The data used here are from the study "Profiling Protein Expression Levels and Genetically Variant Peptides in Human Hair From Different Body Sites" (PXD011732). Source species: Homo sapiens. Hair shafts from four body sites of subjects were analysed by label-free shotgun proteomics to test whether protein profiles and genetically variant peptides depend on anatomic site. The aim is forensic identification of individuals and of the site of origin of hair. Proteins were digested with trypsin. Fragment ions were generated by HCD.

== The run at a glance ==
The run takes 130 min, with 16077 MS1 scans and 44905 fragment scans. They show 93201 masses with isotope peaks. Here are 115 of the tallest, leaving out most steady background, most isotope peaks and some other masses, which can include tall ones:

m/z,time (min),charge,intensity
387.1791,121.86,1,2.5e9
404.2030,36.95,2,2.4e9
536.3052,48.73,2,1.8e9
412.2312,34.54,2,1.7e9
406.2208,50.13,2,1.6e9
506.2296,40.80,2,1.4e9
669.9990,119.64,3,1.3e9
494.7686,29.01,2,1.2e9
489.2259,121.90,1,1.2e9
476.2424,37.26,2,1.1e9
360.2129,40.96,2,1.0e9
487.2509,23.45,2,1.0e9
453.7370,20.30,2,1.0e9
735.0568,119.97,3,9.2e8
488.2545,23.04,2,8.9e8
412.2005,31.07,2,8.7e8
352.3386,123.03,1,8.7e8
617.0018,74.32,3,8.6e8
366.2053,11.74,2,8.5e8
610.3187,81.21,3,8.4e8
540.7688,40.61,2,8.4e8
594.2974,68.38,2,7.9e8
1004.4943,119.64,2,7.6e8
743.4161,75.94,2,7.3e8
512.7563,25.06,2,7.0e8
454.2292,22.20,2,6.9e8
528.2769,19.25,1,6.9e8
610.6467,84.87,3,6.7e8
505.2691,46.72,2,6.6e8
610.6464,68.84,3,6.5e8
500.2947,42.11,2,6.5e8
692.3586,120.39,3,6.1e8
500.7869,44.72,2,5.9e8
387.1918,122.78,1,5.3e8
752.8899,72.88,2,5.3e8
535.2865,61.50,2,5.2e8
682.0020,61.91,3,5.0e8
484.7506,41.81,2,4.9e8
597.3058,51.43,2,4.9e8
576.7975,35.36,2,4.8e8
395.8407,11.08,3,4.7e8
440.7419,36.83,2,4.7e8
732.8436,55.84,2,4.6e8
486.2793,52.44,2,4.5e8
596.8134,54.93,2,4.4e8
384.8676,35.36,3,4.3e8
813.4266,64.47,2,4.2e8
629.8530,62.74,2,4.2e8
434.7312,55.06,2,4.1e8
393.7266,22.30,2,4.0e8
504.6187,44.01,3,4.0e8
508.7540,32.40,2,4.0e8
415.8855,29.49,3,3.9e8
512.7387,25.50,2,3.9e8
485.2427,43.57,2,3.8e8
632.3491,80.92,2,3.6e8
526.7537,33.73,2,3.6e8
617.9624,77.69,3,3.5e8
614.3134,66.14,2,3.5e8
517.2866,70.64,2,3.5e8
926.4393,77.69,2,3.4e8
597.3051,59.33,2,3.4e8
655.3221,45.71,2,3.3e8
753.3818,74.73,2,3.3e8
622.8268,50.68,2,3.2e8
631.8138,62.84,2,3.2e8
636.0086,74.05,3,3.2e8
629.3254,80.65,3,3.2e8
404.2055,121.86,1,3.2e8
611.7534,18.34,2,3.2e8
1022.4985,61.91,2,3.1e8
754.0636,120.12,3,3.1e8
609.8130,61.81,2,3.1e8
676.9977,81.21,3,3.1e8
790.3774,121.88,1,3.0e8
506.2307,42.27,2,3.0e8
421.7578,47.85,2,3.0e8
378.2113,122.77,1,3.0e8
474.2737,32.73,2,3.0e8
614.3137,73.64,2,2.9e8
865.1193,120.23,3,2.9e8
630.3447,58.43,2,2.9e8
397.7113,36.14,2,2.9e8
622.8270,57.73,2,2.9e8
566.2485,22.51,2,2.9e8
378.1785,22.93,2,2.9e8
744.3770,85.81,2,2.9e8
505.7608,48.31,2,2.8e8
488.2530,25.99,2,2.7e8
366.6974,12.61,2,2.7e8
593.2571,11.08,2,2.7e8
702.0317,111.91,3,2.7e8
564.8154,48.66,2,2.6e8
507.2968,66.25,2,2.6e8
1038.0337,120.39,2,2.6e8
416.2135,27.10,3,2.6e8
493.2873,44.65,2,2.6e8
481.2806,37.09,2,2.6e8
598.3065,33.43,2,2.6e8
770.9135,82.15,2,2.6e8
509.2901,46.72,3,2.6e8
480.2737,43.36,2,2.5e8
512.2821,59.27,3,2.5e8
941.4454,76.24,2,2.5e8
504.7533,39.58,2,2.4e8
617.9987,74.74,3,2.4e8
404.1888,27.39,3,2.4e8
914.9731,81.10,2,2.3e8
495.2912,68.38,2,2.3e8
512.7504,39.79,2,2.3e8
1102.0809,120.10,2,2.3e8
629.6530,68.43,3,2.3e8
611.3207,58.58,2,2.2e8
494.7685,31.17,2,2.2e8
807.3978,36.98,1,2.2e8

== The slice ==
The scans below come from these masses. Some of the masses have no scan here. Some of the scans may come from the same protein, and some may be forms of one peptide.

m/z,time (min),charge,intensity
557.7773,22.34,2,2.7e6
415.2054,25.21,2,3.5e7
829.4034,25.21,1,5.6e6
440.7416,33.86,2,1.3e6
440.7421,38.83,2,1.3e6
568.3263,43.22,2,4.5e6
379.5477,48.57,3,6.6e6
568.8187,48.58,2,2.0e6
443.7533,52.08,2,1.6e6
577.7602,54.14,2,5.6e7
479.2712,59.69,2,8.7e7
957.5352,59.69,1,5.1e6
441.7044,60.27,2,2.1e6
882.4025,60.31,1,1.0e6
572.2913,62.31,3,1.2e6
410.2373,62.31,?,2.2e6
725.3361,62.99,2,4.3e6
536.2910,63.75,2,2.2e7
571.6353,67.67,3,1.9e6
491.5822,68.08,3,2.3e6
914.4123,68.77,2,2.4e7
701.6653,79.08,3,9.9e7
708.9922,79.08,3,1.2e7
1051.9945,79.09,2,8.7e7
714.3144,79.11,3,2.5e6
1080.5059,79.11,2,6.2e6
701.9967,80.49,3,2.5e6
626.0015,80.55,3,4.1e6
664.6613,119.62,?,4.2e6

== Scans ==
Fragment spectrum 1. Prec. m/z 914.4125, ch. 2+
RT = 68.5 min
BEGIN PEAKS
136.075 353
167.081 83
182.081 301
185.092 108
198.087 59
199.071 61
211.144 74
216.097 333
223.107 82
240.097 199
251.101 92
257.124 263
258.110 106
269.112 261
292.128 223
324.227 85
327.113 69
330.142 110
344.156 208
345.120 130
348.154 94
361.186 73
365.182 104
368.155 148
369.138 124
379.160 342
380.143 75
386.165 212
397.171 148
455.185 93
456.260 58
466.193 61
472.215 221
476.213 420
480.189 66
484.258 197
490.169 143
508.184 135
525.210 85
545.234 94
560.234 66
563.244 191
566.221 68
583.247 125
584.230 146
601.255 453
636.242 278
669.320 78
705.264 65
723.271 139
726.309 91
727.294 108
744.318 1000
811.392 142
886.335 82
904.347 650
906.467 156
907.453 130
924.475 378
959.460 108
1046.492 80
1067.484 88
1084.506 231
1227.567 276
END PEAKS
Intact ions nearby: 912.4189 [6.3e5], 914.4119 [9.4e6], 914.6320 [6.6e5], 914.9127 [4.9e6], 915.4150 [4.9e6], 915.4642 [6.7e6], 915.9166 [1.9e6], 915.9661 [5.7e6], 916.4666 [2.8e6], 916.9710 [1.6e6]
Proposed peptide: SQQQEPLLC(cam)PSYQSY
Estimated probability: 99%
Other contenders: none in contention
Protein: Keratin, type I cuticular Ha3-II (KRT33B, Q14525) (or a close relative)
Marked peaks: y6 744.318; y7 904.347; b5 601.255; internal-PSYQ 476.213; b8 924.475; Imm-Y 136.075; y3-H2O 379.160; b2 216.097; y1 182.081; y10 1227.567; internal-QQ 257.124; y2 269.112; b9 1084.506; internal-YQ 292.128; b4 472.215; internal-QQE 386.165; b3 344.156; internal-PLLC(cam) 484.258; internal-PSYQS 563.244; b8-H2O 906.467; internal-QQE-H2O 368.155; y3 397.171; b5-NH3 584.230; b7 811.392; internal-C(cam)PSY 508.184; internal-C(cam)PS 345.120; b8-NH3 907.453; b5-H2O 583.247; internal-PSY-H2O 330.142; internal-PS 185.092; y6-NH3 727.294; internal-PSY 348.154; b4-NH3 455.185; y2-H2O 251.101; y6-H2O 726.309; b9-NH3 1067.484; internal-PLL 324.227; internal-PS-H2O 167.081; y7-H2O 886.335; y3-NH3 380.143; internal-PL 211.144; internal-C(cam)PS-H2O 327.113; y4 560.234; internal-SYQS 466.193; b2-NH3 199.071; b2-H2O 198.087

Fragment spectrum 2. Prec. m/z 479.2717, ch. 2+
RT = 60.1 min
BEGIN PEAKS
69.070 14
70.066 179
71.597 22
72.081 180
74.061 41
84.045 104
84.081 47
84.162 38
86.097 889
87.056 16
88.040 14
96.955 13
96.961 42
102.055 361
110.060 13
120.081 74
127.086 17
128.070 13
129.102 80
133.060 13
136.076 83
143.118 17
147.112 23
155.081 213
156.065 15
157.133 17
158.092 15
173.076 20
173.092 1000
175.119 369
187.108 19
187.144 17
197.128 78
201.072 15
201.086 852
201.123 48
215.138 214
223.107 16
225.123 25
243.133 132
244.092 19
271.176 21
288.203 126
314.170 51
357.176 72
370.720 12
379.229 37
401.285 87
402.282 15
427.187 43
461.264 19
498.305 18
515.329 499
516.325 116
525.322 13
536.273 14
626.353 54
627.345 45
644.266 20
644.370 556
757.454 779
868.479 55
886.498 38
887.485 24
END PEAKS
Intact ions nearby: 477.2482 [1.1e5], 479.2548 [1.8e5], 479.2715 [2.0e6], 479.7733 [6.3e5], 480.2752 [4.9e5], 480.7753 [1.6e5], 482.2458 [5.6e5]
Proposed peptide: AELENLIR
Estimated probability: 99%
Other contenders: none in contention
Protein: Keratin, type I cuticular Ha3-II (KRT33B, Q14525) (or a close relative)
Marked peaks: a2 173.092; Imm-L/I 86.097; b2 201.086; y6 757.454; y5 644.370; y4 515.329; y1 175.119; Imm-E 102.055; internal-EL-CO 215.138; internal-EL 243.133; y2 288.203; Imm-E-H2O 84.045; y3 401.285; internal-LEN 357.176; y7-H2O 868.479; b3 314.170; y5-NH3 627.345; y7 886.498; y6++ 379.229; internal-EL-H2O 225.123; y2-NH3 271.176; internal-EN 244.092; y4-NH3 498.305; Imm-N 87.056; y1-NH3 158.092; y6-NH3++ 370.720

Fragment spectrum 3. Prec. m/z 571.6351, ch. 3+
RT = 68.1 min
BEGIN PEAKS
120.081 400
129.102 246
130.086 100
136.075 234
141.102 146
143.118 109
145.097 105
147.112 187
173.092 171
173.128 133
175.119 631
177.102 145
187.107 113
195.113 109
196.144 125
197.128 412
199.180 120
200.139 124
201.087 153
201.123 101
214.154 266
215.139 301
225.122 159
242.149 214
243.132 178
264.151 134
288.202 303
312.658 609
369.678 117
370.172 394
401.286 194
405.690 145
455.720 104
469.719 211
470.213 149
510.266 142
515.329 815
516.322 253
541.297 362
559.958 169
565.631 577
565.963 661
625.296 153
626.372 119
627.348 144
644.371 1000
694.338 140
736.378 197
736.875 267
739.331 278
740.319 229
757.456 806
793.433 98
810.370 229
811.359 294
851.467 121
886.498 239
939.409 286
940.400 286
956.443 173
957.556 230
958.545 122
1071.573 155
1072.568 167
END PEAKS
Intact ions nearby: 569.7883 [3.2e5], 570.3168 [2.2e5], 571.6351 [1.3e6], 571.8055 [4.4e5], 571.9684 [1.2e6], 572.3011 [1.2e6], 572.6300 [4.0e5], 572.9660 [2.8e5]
Compared with scan 2, the neutral mass is about 755.35 Da heavier. Shared peaks include scan 2's y1, y2, y3, y4, y5, y6 and y7. Shifted by that mass: scan 2's b2 to 956.443 (b8 here).
Proposed peptide: QLERDNAELENLIR
Estimated probability: 99%
Other contenders: none in contention
Protein: Keratin, type I cuticular Ha3-II (KRT33B, Q14525) (or a close relative)
Marked peaks: y5 644.371; y4 515.329; y6 757.456; precursor-NH3+++ 565.963; y1 175.119; b5-H2O++ 312.658; precursor-H2O+++ 565.631; b6-NH3++ 370.172; y2 288.202; internal-LE-CO 215.139; b8-NH3 939.409; b6-NH3 739.331; y12++ iso1 736.875; a2 214.154; y7 886.498; b7-NH3 810.370; b2 242.149; b8-H2O++ 469.719; y12++ 736.378; y3 401.286; internal-LE 243.132; b8 956.443; internal-AE-CO 173.092; y9 iso1 1072.568; b2-NH3 225.122; y9 1071.573; b5-NH3 625.296; internal-AE 201.087; b8-NH3++ 470.213; b7-NH3++ 405.690; y5-NH3 627.348; b4-NH3 510.266; b4++ 264.151; b6-H2O++ 369.678

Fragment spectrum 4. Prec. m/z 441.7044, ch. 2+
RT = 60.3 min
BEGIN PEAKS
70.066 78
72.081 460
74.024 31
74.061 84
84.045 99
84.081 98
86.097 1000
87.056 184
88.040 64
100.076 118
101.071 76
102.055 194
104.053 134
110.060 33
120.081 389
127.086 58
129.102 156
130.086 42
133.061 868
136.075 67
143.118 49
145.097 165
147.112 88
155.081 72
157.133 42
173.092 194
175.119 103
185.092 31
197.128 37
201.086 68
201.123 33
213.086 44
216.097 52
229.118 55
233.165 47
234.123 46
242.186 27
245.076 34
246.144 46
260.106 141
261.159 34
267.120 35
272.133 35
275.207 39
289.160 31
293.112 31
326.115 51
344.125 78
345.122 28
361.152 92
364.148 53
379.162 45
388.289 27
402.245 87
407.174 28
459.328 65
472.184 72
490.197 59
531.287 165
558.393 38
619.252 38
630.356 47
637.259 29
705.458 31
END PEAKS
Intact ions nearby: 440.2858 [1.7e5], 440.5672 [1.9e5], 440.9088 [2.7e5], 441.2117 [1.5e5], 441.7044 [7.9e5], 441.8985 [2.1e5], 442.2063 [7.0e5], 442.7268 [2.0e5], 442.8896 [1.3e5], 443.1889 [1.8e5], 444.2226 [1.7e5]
Proposed peptide: ETMQFLN
Estimated probability: 80%
Other contenders: anything else 20%
Protein: Keratin, type I cuticular Ha3-II (KRT33B, Q14525) (or a close relative), if the peptide is right
Marked peaks: Imm-L/I 86.097; y1 133.061; Imm-F 120.081; a1 102.055; Imm-N 87.056; internal-MQ 260.106; Imm-M 104.053; Imm-E-H2O 84.045; internal-TMQ 361.152; Imm-T 74.061; b3-H2O 344.125; Imm-Q 101.071; b4-H2O 472.184; b4 490.197; y2-NH3 229.118; internal-FL-CO 233.165; y2 246.144; b2-H2O 213.086; b5-H2O 619.252; internal-FL 261.159; b5 637.259; internal-MQF 407.174

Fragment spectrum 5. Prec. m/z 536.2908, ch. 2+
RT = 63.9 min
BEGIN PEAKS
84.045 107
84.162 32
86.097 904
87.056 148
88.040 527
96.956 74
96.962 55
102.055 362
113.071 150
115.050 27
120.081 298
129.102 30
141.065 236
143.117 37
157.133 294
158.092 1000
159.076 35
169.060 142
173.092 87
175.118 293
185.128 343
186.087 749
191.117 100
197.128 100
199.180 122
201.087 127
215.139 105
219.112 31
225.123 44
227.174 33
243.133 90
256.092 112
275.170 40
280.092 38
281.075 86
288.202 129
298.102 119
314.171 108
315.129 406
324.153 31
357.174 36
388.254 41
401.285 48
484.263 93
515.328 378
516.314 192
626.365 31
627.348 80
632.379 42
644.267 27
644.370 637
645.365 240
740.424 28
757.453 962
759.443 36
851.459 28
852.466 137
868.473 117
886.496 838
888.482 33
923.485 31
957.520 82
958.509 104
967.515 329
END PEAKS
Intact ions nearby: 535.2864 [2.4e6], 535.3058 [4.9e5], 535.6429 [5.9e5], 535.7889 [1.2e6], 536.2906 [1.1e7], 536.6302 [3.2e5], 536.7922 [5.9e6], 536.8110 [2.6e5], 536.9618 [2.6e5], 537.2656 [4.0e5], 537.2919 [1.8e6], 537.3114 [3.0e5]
Relative to scan 2, this peptide measures about 114.04 Da heavier. Recurring here: scan 2's y1, y2, y3, y4, y5, y6 and y7. Moved by the same mass: that scan's b2 to 315.129 (b3 here).
Proposed peptide: NAELENLIR
Estimated probability: 99%
Other contenders: none in contention
Protein: Keratin, type I cuticular Ha3-II (KRT33B, Q14525) (or a close relative)
Marked peaks: a2 158.092; y6 757.453; Imm-L/I 86.097; y7 886.496; b2 186.087; y5 644.370; b3 315.129; y4 515.328; Imm-E 102.055; y1 175.118; a1 87.056; b2-NH3 169.060; y2 288.202; internal-AE 201.087; internal-LI-CO 199.180; b3-NH3 298.102; internal-AEL 314.171; Imm-E-H2O 84.045; internal-EL-CO 215.139; internal-EL 243.133; internal-AE-CO 173.092; y5-NH3 627.348; y3 401.285; internal-EL-H2O 225.123; internal-LEN 357.174; internal-LI 227.174; y5-H2O 626.365; y6-NH3 740.424

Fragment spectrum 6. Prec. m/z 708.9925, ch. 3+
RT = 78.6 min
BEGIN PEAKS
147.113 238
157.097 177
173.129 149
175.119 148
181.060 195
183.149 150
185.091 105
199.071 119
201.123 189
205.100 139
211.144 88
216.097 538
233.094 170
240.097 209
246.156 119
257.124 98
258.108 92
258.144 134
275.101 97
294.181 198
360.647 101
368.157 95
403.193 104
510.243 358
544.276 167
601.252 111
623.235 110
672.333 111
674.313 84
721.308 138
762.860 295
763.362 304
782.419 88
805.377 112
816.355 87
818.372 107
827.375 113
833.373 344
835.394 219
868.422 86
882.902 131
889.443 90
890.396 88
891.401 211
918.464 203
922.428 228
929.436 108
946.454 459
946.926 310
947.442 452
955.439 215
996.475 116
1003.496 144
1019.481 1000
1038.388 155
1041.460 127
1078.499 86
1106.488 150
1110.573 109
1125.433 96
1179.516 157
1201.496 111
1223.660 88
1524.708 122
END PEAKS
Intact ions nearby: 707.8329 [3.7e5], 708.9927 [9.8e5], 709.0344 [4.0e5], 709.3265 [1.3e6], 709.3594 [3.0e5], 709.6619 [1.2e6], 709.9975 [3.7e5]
Proposed peptide: unassigned

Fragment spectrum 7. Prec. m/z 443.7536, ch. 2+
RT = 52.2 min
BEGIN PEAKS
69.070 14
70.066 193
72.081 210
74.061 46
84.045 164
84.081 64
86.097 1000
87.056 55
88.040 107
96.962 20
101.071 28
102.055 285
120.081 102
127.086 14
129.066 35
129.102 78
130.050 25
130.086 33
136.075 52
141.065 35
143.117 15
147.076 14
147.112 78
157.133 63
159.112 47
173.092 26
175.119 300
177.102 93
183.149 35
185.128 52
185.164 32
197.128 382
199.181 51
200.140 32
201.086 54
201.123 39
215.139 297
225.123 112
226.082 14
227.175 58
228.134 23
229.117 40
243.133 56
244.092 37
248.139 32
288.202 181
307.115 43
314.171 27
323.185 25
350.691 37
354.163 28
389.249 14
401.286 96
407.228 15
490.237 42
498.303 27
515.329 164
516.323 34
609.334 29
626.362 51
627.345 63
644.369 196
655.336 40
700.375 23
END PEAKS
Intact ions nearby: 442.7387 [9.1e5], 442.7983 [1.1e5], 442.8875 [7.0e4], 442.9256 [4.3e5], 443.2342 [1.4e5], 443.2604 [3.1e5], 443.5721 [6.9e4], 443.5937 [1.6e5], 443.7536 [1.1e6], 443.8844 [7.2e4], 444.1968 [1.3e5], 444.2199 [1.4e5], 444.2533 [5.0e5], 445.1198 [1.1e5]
Relative to scan 2, this peptide measures about 71.04 Da lighter. Recurring here: scan 2's y1, y2, y3, y4 and y5. Shifted by that mass: scan 2's b3 to 243.133 (b2 here).
Proposed peptide: ELENLIR
Estimated probability: 99%
Other contenders: none in contention
Protein: Keratin, type I cuticular Ha3-II (KRT33B, Q14525) (or a close relative)
Marked peaks: Imm-L/I 86.097; y1 175.119; a2 215.139; a1 102.055; y5 644.369; y2 288.202; y4 515.329; Imm-E-H2O 84.045; b2-H2O 225.123; y3 401.286; y5-NH3 627.345; internal-LI 227.175; b2 243.133; Imm-N 87.056; internal-LI-CO 199.181; y5-H2O 626.362; internal-EN 244.092; internal-NL-CO 200.140; b3-H2O 354.163; y4-NH3 498.303; internal-NL 228.134; internal-EN-H2O 226.082

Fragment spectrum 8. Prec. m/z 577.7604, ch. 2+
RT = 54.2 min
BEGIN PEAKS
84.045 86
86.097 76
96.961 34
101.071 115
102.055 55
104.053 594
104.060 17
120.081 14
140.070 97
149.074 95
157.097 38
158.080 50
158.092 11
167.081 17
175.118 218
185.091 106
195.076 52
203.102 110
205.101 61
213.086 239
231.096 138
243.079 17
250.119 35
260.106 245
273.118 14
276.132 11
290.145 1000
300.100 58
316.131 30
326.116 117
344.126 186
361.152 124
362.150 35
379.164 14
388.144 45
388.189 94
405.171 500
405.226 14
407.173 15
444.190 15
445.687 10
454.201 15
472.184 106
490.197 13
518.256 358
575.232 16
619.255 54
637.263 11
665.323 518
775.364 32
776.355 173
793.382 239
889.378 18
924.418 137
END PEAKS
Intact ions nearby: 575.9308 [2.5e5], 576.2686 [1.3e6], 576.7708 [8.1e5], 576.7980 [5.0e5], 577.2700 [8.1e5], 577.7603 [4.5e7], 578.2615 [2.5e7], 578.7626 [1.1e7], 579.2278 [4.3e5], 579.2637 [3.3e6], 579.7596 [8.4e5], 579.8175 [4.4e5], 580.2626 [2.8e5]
Proposed peptide: ETMQFLN(deam)DR
Estimated probability: 99%
Other contenders: none in contention
Protein: Keratin, type I cuticular Ha3-II (KRT33B, Q14525) (or a close relative)
Marked peaks: y2 290.145; Imm-M 104.053; y5 665.323; y3 405.171; y4 518.256; internal-MQ 260.106; b2-H2O 213.086; y6 793.382; y1 175.118; b3-H2O 344.126; y6-NH3 776.355; b2 231.096; y7 924.418; internal-TMQ 361.152; Imm-Q 101.071; a2 203.102; b4-H2O 472.184; y6-H2O++ 388.189; Imm-E-H2O 84.045; Imm-L/I 86.097; a1 102.055; b5-H2O 619.255; y3-NH3 388.144; y6-H2O 775.364; internal-MQF 407.173; y7-NH3++ 454.201; Imm-F 120.081; y2-NH3 273.118; b4 490.197; b5 637.263; internal-QF 276.132; y1-NH3 158.092

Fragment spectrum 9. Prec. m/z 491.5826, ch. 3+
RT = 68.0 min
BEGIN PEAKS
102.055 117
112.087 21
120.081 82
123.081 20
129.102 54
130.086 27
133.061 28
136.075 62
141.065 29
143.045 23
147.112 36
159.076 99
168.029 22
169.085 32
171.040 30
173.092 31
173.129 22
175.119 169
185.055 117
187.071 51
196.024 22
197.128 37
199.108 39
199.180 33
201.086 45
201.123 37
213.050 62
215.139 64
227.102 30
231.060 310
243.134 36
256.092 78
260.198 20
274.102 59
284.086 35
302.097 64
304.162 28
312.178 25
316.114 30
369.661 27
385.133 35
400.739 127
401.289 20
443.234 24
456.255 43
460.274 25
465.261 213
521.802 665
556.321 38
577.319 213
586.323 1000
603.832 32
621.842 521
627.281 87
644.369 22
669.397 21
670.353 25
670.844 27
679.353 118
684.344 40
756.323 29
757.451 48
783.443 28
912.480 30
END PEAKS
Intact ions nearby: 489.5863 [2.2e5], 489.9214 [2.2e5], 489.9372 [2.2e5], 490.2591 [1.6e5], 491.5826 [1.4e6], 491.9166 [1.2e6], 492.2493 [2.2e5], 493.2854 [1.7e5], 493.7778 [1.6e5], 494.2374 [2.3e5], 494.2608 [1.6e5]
Proposed peptide: DN(deam)AELENLIRER
Estimated probability: 99%
Other contenders: none in contention
Protein: Keratin, type I cuticular Ha3-II (KRT33B, Q14525) (or a close relative)
Marked peaks: y9++ 586.323; y8++ 521.802; y10++ 621.842; b2 231.060; y9-H2O++ 577.319; y7++ 465.261; y1 175.119; y6++ 400.739; y11++ 679.353; Imm-E 102.055; internal-N(deam)A-CO 159.076; b3 302.097; internal-EL-CO 215.139; b2-H2O 213.050; a3 274.102; internal-N(deam)A 187.071; internal-AE 201.086; y7-H2O++ 456.255; y4-NH3 556.321; internal-EL 243.134; b3-H2O 284.086; internal-AE-CO 173.092; y7-NH3 912.480; internal-N(deam)AE 316.114; y6-NH3 783.443; y2 304.162; y11-NH3++ 670.844; y11-H2O++ 670.353; y3-NH3 443.234; Imm-R-NH3 112.087; y5-NH3 669.397

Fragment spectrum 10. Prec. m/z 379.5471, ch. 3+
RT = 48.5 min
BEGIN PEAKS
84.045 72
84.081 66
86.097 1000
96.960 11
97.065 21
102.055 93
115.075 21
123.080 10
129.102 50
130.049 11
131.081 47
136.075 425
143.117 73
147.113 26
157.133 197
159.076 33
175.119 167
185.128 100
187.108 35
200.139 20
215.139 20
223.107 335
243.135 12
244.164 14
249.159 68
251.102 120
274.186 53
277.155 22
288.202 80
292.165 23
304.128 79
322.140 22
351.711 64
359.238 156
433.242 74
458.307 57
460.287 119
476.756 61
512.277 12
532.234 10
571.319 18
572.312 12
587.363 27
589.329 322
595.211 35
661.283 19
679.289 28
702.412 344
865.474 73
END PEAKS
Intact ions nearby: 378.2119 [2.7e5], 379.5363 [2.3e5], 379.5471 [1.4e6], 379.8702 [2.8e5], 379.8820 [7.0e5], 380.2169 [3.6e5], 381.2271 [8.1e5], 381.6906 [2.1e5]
Proposed peptide: LASYLEK(cm)VR
Estimated probability: 75%
Other contenders: anything else 25%
Protein: Keratin, type I cuticular Ha3-II (KRT33B, Q14525) (or a close relative), if the peptide is right
Marked peaks: Imm-L/I 86.097; Imm-Y 136.075; y5 702.412; internal-SY-CO 223.107; y4 589.329; a2 157.133; y1 175.119; internal-SY 251.102; y3 460.287; b2 185.128; Imm-E 102.055; internal-ASY-H2O 304.128; y6++ 433.242; y6 865.474; Imm-E-H2O 84.045; internal-YL-CO 249.159; y5++ 351.711; y7++ 476.756; y2 274.186; internal-AS-CO 131.081; internal-AS 159.076; internal-ASY 322.140; internal-YL 277.155; internal-LE-CO 215.139; y4-H2O 571.319; a3 244.164; y8++ 512.277; internal-LE 243.135

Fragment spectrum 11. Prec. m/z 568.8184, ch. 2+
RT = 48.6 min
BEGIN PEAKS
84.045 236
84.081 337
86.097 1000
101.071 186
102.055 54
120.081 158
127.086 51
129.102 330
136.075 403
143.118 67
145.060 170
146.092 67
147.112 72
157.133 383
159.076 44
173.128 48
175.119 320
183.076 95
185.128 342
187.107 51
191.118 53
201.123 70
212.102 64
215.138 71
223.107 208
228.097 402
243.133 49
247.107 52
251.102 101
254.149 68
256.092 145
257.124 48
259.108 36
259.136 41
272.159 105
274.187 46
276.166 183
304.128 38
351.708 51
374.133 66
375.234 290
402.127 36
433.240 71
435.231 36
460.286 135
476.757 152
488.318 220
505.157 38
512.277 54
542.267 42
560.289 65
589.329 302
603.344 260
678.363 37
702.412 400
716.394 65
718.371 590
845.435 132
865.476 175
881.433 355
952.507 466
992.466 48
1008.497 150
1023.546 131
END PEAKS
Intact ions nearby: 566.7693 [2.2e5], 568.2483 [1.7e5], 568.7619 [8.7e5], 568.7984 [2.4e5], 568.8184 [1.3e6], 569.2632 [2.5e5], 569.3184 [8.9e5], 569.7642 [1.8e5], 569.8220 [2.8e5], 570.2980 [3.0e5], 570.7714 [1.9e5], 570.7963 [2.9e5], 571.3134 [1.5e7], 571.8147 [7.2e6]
Proposed peptide: LASYLEK(cm)VR
Estimated probability: 75%
Other contenders: anything else 25%
Protein: Keratin, type I cuticular Ha3-II (KRT33B, Q14525) (or a close relative), if the peptide is right
Marked peaks: Imm-L/I 86.097; y7 952.507; Imm-Y 136.075; y5 702.412; a2 157.133; b2 185.128; y1 175.119; y4 589.329; Imm-E-H2O 84.045; internal-SY-CO 223.107; y6 865.476; y7++ 476.757; y3 460.286; b7-H2O 845.435; y8 1023.546; b3 272.159; internal-SY 251.102; y6++ 433.240; internal-LE-CO 215.138; b3-H2O 254.149; y8++ 512.277; Imm-E 102.055; y5++ 351.708; internal-LE 243.133; y2 274.187; internal-AS 159.076

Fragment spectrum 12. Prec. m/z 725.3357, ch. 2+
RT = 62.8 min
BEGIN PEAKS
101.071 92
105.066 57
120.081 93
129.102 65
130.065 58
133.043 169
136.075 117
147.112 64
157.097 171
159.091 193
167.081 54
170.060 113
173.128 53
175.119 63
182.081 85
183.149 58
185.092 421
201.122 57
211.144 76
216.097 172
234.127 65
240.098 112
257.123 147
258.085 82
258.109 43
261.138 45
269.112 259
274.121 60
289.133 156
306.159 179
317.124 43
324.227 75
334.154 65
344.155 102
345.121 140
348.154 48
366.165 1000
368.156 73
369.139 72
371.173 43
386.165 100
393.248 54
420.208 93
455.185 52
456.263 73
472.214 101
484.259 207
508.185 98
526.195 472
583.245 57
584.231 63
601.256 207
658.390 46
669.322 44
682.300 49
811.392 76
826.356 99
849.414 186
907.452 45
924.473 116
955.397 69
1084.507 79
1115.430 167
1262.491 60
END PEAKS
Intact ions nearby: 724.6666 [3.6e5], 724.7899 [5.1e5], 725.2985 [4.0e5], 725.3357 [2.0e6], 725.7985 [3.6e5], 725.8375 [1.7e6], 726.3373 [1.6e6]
Compared with scan 1, this peptide measures about 378.15 Da lighter. The peaks in common include that scan's b3, b4, b5, b7, b8, b9, y1 and y2. Shifted by that mass: that scan's y6 to 366.165 (y3 here), y7 to 526.195 (y4 here), y10 to 849.414 (y7 here).
Proposed peptide: SQQQEPLLC(cam)PSY
Estimated probability: 99%
Other contenders: none in contention
Protein: Keratin, type I cuticular Ha3-II (KRT33B, Q14525) (or a close relative)
Marked peaks: y3 366.165; y4 526.195; internal-PS 185.092; y2 269.112; internal-PLLC(cam) 484.259; b5 601.256; y7 849.414; b2 216.097; internal-PS-CO 157.097; Imm-C(cam) 133.043; internal-QQ 257.123; internal-C(cam)PS 345.121; Imm-Y 136.075; b8 924.473; internal-QE-H2O 240.098; b3 344.155; b4 472.214; internal-QQE 386.165; y4-H2O 508.185; Imm-Q 101.071; y1 182.081; b9 1084.507; b7 811.392; internal-PL 211.144; internal-PLL 324.227; internal-QQE-H2O 368.156; b5-NH3 584.231; internal-LC(cam) 274.121; internal-PL-CO 183.149; b5-H2O 583.245; internal-PS-H2O 167.081; b4-NH3 455.185; y3-H2O 348.154; b8-NH3 907.452; internal-LC(cam)P 371.173; internal-QE 258.109

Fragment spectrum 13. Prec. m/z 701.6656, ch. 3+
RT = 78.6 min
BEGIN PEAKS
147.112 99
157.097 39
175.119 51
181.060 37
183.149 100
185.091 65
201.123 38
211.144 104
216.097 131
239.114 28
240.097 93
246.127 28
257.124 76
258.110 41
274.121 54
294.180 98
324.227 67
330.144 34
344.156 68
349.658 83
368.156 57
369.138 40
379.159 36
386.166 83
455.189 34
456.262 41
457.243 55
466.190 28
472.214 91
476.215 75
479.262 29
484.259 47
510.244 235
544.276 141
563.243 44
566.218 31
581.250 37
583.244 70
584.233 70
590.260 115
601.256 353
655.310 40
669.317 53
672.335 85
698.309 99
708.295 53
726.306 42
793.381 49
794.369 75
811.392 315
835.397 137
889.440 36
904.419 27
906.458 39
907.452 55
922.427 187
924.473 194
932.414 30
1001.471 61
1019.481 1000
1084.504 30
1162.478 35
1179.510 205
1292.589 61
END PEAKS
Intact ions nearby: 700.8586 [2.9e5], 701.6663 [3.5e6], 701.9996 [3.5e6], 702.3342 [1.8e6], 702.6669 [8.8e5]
Against scan 1, the neutral mass is about 275.16 Da heavier. The peaks in common include that scan's b2, b3, b4, b5, b7, b8 and b9. Moved by the same mass: that scan's y1 to 457.243 (y3 here), y2 to 544.276 (y4 here), y3 to 672.335 (y5 here), y4 to 835.397 (y6 here), y6 to 1019.481 (y8 here).
Proposed peptide: SQQQEPLLC(cam)PSYQSYFK
Estimated probability: 99%
Other contenders: none in contention
Protein: Keratin, type I cuticular Ha3-II (KRT33B, Q14525) (or a close relative)
Marked peaks: y8 1019.481; b5 601.256; b7 811.392; y8++ 510.244; y9 1179.510; b8 924.473; y7 922.427; y4 544.276; y6 835.397; b2 216.097; y9++ 590.260; internal-PL 211.144; internal-PL-CO 183.149; y1 147.112; b6 698.309; y2 294.180; internal-QE-H2O 240.097; b4 472.214; y5 672.335; internal-QQE 386.166; internal-QQ 257.124; b7-NH3 794.369; internal-PSYQ 476.215; b5-NH3 584.233; b5-H2O 583.244; b3 344.156; internal-PLL 324.227; internal-PS 185.091; y10 1292.589; y8-H2O 1001.471; internal-QQE-H2O 368.156; y3 457.243; b8-NH3 907.452; internal-LC(cam) 274.121; b7-H2O 793.381; internal-PLLC(cam) 484.259; internal-PSYQS 563.243; internal-PSYQSY 726.306; internal-QE 258.110; y5-NH3 655.310; internal-PS-CO 157.097; b8-H2O 906.458; y9-H2O++ 581.250; internal-SYQ 379.159; y9-NH3 1162.478; b4-NH3 455.189; b9 1084.504; internal-LC(cam)-CO 246.127; internal-SYQS 466.190; y7-H2O 904.419

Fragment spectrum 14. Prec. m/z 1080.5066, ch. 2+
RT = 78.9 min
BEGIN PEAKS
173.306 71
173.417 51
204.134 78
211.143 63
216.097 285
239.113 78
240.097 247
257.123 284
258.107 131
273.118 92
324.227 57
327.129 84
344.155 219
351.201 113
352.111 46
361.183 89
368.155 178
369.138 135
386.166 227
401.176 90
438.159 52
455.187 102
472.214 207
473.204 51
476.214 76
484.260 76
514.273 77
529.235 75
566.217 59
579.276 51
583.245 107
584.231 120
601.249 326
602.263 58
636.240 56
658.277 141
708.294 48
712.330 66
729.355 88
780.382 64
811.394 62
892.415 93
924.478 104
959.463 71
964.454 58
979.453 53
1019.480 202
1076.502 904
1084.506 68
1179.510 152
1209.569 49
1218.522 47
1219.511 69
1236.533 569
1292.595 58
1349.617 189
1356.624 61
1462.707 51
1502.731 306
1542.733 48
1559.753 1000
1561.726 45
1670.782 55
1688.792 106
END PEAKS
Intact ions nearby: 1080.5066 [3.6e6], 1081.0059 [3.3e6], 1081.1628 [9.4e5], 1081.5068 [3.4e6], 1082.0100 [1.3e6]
Proposed peptide: unknown

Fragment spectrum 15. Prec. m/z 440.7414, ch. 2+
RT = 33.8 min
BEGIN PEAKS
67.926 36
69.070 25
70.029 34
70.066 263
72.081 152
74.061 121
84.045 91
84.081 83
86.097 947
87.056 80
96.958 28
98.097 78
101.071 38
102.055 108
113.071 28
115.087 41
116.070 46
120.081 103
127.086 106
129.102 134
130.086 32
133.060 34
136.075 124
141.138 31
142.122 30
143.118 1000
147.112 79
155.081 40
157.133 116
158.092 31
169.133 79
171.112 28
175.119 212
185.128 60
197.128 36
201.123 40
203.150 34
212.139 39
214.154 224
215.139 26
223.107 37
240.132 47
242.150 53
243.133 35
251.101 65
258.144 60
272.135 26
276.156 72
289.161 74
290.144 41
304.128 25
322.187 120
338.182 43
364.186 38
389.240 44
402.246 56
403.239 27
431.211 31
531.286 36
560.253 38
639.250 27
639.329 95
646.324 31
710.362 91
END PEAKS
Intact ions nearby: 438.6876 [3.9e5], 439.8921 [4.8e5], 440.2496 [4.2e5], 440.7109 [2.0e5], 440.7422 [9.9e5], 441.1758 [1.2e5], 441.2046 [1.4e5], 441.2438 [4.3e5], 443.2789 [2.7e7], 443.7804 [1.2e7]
Proposed peptide: (cam)-LASYLEK
Estimated probability: 55%
Other contenders: anything else 45%
Protein: Keratin, type I cuticular Ha3-II (KRT33B, Q14525) (or a close relative), if the peptide is right
Marked peaks: a1 143.118; Imm-L/I 86.097; a2 214.154; y1-H2O 129.102; Imm-Y 136.075; Imm-E 102.055; y5 639.329; Imm-E-H2O 84.045; y6 710.362; Imm-K-NH3 84.081; y1 147.112; y2 276.156; internal-SY 251.101; y2-H2O 258.144; b2 242.150; y3 389.240; internal-SYL 364.186; internal-SY-CO 223.107; internal-LE 243.133; y1-NH3 130.086; b1 171.112; internal-LE-CO 215.139

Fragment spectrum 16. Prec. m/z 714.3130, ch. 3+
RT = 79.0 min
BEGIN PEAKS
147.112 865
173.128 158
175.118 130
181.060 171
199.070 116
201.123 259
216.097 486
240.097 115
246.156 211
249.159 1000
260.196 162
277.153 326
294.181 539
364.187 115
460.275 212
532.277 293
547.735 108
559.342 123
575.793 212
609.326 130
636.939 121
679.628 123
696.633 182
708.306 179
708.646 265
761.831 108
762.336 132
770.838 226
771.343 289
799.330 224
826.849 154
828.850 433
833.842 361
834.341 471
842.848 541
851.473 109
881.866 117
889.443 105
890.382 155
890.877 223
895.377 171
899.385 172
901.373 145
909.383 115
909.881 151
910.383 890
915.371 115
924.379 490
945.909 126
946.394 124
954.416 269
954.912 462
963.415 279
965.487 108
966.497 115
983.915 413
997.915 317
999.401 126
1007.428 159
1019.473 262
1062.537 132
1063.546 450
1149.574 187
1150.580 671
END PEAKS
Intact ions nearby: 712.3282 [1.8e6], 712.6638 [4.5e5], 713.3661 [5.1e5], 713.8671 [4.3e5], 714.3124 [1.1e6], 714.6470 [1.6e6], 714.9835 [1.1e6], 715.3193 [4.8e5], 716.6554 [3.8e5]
Proposed peptide: no peptide assigned

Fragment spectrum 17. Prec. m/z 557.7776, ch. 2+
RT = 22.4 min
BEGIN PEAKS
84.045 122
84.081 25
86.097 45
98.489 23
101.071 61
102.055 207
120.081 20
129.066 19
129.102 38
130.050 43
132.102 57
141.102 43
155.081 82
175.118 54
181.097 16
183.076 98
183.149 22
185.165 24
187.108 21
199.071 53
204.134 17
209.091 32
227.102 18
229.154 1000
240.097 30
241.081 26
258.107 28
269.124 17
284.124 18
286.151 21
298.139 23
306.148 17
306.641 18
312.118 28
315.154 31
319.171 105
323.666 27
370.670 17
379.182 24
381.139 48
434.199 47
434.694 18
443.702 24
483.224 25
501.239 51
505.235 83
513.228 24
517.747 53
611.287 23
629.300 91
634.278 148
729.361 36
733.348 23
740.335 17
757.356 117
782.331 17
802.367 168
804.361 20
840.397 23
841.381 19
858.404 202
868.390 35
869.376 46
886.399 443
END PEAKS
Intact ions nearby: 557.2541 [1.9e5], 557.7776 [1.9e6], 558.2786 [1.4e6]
Proposed peptide: ERSQQQEPL
Estimated probability: 99%
Other contenders: none in contention
Protein: Keratin, type I cuticular Ha3-II (KRT33B, Q14525) (or a close relative)
Marked peaks: y2 229.154; b7 886.399; a1 102.055; a7 858.404; Imm-E-H2O 84.045; b6 757.356; b5 629.300; Imm-Q 101.071; y1 132.102; b4 501.239; b7-NH3 869.376; Imm-L/I 86.097; a6 729.361; b7-H2O 868.390; internal-EP-H2O 209.091; b5++ 315.154; internal-QE-H2O 240.097; internal-QE 258.107; b4-H2O 483.224; b6++ 379.182; b7++ 443.702; b5-H2O 611.287; b2 286.151; b7-H2O++ 434.694; internal-EP 227.102; b5-NH3++ 306.641; b5-H2O++ 306.148; b6-NH3 740.335; b6-NH3++ 370.670; b2-NH3 269.124

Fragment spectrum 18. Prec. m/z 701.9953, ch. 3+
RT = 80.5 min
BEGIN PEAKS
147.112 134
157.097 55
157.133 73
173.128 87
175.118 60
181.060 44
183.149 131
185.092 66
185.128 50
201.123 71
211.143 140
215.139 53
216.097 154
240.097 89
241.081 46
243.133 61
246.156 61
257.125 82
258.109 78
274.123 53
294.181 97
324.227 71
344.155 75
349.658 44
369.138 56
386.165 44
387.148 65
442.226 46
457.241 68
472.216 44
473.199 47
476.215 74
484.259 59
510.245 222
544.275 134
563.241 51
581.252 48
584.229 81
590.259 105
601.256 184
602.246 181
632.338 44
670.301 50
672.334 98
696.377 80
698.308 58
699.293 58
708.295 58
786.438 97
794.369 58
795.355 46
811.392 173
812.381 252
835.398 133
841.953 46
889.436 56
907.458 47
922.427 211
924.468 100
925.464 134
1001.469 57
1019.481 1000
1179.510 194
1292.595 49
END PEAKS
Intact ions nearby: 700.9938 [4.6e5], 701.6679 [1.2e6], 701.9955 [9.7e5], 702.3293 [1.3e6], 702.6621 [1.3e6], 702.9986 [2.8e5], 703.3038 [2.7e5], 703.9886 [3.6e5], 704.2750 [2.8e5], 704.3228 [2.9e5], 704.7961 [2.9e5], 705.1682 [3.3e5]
Against scan 13, the neutral mass is about 0.99 Da heavier. Recurring here: that scan's y5, y6, y7, y8, y8++, y9, y9++ and y10. Shifted by that mass: that scan's b4 to 473.199, b5 to 602.246, b6 to 699.293, b7 to 812.381, b8 to 925.464.
Proposed peptide: SQQQ(deam)EPLLC(cam)PSYQSYFK
Estimated probability: 75%
Other contenders: SQQQEPLLC(cam)PSYQSYFK isolated at M+1 10%; anything else 15%
Either deamidation, or the instrument picked a heavier isotope.
Protein: Keratin, type I cuticular Ha3-II (KRT33B, Q14525) (or a close relative)
Marked peaks (top candidate): y8 1019.481; b7 812.381; y8++ 510.245; y7 922.427; y9 1179.510; b5 602.246; b2 216.097; internal-PL 211.143; y4 544.275; b8 925.464; y1 147.112; y6 835.398; internal-PL-CO 183.149; y9++ 590.259; y5 672.334; y2 294.181; internal-QQ 257.125; b5-H2O 584.229; internal-QQ(deam) 258.109; b3 344.155; internal-PSYQ 476.215; internal-PLL 324.227; y3 457.241; internal-PS 185.092; internal-QQ(deam)E 387.148; internal-PLLC(cam) 484.259; b6 699.293; b7-H2O 794.369; y8-H2O 1001.469; internal-QQ(deam)E-H2O 369.138; internal-PS-CO 157.097; internal-LC(cam) 274.123; internal-PSYQS 563.241; y10 1292.595; y9-H2O++ 581.252; b4 473.199; b8-H2O 907.458; b7-NH3 795.355; internal-QQQ(deam) 386.165

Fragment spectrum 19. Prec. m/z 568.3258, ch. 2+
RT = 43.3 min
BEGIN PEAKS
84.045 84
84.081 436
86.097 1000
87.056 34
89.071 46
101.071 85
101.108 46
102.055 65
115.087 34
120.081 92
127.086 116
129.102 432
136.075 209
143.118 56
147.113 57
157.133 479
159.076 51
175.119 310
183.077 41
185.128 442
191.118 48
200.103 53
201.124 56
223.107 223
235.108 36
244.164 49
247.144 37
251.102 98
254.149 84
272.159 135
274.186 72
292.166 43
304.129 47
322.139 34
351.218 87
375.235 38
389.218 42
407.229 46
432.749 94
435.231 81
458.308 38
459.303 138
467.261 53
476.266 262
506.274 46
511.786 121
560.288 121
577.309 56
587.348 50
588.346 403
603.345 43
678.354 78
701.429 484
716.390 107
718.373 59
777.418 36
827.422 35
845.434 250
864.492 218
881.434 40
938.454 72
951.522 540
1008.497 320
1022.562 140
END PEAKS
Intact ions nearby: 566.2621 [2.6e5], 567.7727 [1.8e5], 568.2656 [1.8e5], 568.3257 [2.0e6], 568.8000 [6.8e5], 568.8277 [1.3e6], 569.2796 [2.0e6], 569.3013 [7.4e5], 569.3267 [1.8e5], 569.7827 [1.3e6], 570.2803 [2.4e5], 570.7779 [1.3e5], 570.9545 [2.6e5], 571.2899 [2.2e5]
Proposed peptide: LASYLEK(cam)VR
Estimated probability: 75%
Other contenders: anything else 25%
Protein: Keratin, type I cuticular Ha3-II (KRT33B, Q14525) (or a close relative), if the peptide is right
Marked peaks: Imm-L/I 86.097; y7 951.522; y5 701.429; a2 157.133; b2 185.128; y4 588.346; y1 175.119; y7++ 476.266; b7-NH3 845.434; internal-SY-CO 223.107; y6 864.492; Imm-Y 136.075; y8 1022.562; y3 459.303; b3 272.159; y8++ 511.786; internal-SY 251.102; y6++ 432.749; y5++ 351.218; b3-H2O 254.149; Imm-E-H2O 84.045; y2 274.186; Imm-E 102.055; y7-H2O++ 467.261; internal-AS 159.076; a3 244.164; internal-ASY-H2O 304.129; internal-ASY 322.139

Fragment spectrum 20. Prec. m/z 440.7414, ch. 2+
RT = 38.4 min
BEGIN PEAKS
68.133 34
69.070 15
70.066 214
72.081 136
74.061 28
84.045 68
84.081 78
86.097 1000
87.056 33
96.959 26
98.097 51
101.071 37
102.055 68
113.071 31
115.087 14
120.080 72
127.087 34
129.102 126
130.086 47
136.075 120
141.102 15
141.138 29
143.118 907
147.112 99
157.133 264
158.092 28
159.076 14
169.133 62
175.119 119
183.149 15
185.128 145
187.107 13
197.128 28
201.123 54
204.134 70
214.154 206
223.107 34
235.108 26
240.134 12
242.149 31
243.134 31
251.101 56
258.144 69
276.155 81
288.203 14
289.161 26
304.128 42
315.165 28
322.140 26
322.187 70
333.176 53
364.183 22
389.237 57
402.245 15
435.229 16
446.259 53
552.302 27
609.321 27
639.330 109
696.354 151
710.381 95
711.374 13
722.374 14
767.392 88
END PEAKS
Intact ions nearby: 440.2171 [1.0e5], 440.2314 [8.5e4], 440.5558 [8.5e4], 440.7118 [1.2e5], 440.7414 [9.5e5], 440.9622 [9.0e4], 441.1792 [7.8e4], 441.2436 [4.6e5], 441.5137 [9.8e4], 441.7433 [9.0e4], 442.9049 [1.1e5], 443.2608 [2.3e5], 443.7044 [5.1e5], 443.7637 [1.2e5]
Proposed peptide: LASYLE(cam)K
Estimated probability: 65%
Other contenders: anything else 35%
Protein: Keratin, type I cuticular Ha3-II (KRT33B, Q14525) (or a close relative), if the peptide is right
Marked peaks: Imm-L/I 86.097; a2 157.133; y5 696.354; b2 185.128; y1-H2O 129.102; Imm-Y 136.075; y1 147.112; y6 767.392; Imm-K-NH3 84.081; y2 333.176; y3 446.259; y1-NH3 130.086; internal-ASY-H2O 304.128; y2-H2O 315.165; y4 609.321; internal-ASY 322.140; internal-SYL 364.183

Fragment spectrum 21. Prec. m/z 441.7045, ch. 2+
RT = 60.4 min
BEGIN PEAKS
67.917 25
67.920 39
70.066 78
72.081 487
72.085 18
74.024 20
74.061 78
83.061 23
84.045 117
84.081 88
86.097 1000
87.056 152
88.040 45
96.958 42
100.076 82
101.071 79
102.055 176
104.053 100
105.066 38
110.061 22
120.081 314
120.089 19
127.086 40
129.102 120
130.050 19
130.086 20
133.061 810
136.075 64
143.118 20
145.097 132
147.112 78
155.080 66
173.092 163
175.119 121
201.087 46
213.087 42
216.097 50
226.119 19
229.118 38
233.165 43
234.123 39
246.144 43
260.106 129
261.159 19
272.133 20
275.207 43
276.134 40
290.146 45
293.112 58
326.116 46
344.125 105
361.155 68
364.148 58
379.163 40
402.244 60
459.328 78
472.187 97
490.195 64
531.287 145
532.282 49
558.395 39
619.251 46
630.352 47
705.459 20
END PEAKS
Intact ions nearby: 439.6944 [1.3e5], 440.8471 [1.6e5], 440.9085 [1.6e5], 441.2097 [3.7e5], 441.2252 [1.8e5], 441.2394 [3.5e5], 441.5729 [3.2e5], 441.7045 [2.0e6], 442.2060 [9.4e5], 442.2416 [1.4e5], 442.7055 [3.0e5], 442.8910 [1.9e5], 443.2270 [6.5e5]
Relative to scan 8, this peptide measures about 272.11 Da lighter. Shared peaks include that scan's b4. Shifted by that mass: that scan's y3 to 133.061 (y1 here), y4 to 246.144 (y2 here).
Proposed peptide: ETMQFLN
Estimated probability: 85%
Other contenders: anything else 15%
Protein: Keratin, type I cuticular Ha3-II (KRT33B, Q14525) (or a close relative)
Marked peaks: Imm-L/I 86.097; y1 133.061; Imm-F 120.081; a1 102.055; Imm-N 87.056; internal-MQ 260.106; Imm-E-H2O 84.045; b3-H2O 344.125; Imm-M 104.053; b4-H2O 472.187; Imm-Q 101.071; Imm-T 74.061; internal-TMQ 361.155; b4 490.195; b5-H2O 619.251; y2 246.144; internal-FL-CO 233.165; b2-H2O 213.087; internal-QF 276.134; y2-NH3 229.118; internal-FL 261.159

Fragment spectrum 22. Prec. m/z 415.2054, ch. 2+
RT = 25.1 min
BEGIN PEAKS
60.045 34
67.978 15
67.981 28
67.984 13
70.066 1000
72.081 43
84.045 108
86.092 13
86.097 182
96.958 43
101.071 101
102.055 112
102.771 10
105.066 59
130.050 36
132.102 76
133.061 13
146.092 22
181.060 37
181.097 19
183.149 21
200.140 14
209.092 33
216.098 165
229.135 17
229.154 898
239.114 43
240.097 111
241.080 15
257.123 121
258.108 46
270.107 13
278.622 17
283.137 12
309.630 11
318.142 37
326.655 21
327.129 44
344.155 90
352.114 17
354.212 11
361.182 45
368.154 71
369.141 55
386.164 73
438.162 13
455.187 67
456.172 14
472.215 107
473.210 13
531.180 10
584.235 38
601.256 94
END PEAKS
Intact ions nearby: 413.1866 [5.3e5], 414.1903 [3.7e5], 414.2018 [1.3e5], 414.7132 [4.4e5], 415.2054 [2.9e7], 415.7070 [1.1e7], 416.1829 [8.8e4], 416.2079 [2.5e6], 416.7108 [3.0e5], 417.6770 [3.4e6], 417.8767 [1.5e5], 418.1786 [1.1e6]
Against scan 17, the neutral mass is about 285.14 Da lighter. Recurring here: scan 17's y1 and y2. Shifted by that mass: that scan's b4 to 216.098 (b2 here), b5 to 344.155 (b3 here), b6 to 472.215 (b4 here), b7 to 601.256 (b5 here).
Proposed peptide: SQQQEPL
Estimated probability: 90%
Other contenders: none in contention
Protein: Keratin, type I cuticular Ha3-II (KRT33B, Q14525) (or a close relative)
Marked peaks: Imm-P 70.066; y2 229.154; Imm-L/I 86.097; b2 216.098; internal-QQ 257.123; Imm-E 102.055; internal-QE-H2O 240.097; Imm-E-H2O 84.045; b4 472.215; Imm-Q 101.071; b5 601.256; b3 344.155; y1 132.102; internal-QQE 386.164; internal-QQE-H2O 368.154; b4-NH3 455.187; internal-QE 258.108; b3-NH3 327.129; b5-NH3 584.235; a1 60.045

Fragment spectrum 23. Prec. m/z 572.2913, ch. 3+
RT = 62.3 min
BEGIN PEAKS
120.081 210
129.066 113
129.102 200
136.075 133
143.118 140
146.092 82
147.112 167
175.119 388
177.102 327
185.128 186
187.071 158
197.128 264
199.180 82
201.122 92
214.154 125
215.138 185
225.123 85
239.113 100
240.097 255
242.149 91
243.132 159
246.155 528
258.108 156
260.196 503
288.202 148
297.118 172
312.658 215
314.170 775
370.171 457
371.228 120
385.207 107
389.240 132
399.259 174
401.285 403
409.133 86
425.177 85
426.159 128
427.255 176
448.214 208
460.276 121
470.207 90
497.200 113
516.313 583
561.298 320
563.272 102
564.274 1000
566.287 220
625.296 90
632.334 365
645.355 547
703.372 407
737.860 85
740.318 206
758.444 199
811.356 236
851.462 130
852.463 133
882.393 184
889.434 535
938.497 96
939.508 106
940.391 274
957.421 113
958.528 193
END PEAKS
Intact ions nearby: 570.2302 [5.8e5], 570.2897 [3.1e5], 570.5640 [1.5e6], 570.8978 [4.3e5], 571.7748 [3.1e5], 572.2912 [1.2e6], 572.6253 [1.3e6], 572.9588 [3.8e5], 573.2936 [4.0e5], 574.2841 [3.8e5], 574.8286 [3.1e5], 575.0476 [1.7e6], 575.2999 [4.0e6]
Compared with scan 3, this peptide measures about 1.97 Da heavier. Recurring here: scan 3's b2, y1, y2 and y3.
Proposed peptide: QLERDN(deam)AELEN(deam)LIR
Estimated probability: 50%
Other contenders: QLER(cit)DNAELEN(deam)LIR 35%
Too few site-determining ions to place the modification firmly.
Protein: Keratin, type I cuticular Ha3-II (KRT33B, Q14525) (or a close relative)
Marked peaks (top candidate): internal-AEL 314.170; y4 516.313; y5 645.355; b6-H2O++ 370.171; y3 401.285; y1 175.119; b8-NH3 940.391; b7-NH3 811.356; precursor-H2O+++ 566.287; b5-H2O++ 312.658; b6-NH3 740.318; y6 758.444; y2 288.202; a2 214.154; b8 957.421; b2 242.149; b8-H2O++ 470.207; b5-NH3 625.296; b2-NH3 225.123

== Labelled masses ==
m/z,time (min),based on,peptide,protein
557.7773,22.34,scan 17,ERSQQQEPL,KRT33B (or a close relative)
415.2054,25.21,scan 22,SQQQEPL,KRT33B (or a close relative)
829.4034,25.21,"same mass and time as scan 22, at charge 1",SQQQEPL,KRT33B (or a close relative)
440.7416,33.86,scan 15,(cam)-LASYLEK (uncertain),"KRT33B (or a close relative), if the peptide is right"
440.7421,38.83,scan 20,LASYLE(cam)K (uncertain),"KRT33B (or a close relative), if the peptide is right"
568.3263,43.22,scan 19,LASYLEK(cam)VR (uncertain),"KRT33B (or a close relative), if the peptide is right"
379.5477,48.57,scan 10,LASYLEK(cm)VR (uncertain),"KRT33B (or a close relative), if the peptide is right"
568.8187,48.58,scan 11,LASYLEK(cm)VR (uncertain),"KRT33B (or a close relative), if the peptide is right"
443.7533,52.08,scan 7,ELENLIR,KRT33B (or a close relative)
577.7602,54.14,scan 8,ETMQFLN(deam)DR,KRT33B (or a close relative)
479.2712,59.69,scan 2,AELENLIR,KRT33B (or a close relative)
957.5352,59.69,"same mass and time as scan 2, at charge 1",AELENLIR,KRT33B (or a close relative)
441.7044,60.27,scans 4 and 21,ETMQFLN,KRT33B (or a close relative)
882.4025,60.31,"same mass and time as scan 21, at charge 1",ETMQFLN,KRT33B (or a close relative)
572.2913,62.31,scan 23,QLERDN(deam)AELEN(deam)LIR (site uncertain),KRT33B (or a close relative)
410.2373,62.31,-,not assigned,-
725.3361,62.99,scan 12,SQQQEPLLC(cam)PSY,KRT33B (or a close relative)
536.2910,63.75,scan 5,NAELENLIR,KRT33B (or a close relative)
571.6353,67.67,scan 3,QLERDNAELENLIR,KRT33B (or a close relative)
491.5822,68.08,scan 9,DN(deam)AELENLIRER,KRT33B (or a close relative)
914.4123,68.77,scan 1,SQQQEPLLC(cam)PSYQSY,KRT33B (or a close relative)
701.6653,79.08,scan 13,SQQQEPLLC(cam)PSYQSYFK,KRT33B (or a close relative)
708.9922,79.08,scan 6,not assigned,-
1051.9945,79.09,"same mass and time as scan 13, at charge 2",SQQQEPLLC(cam)PSYQSYFK,KRT33B (or a close relative)
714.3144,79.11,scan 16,not assigned,-
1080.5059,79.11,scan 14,not assigned,-
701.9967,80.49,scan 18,SQQQ(deam)EPLLC(cam)PSYQSYFK (uncertain),KRT33B (or a close relative)
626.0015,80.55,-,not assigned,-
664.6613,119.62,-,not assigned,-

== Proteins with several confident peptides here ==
- Scans 1, 2, 3, 5, 7, 8, 9, 12, 13, 17, 18, 21, 22 and 23: 12 peptides of Keratin, type I cuticular Ha3-II (KRT33B, Q14525). These scans cover residues 58-66 and 76-108 of its 404 residues. Each could also come from a close relative. Scans 4, 10, 11, 15, 19 and 20 may belong here too.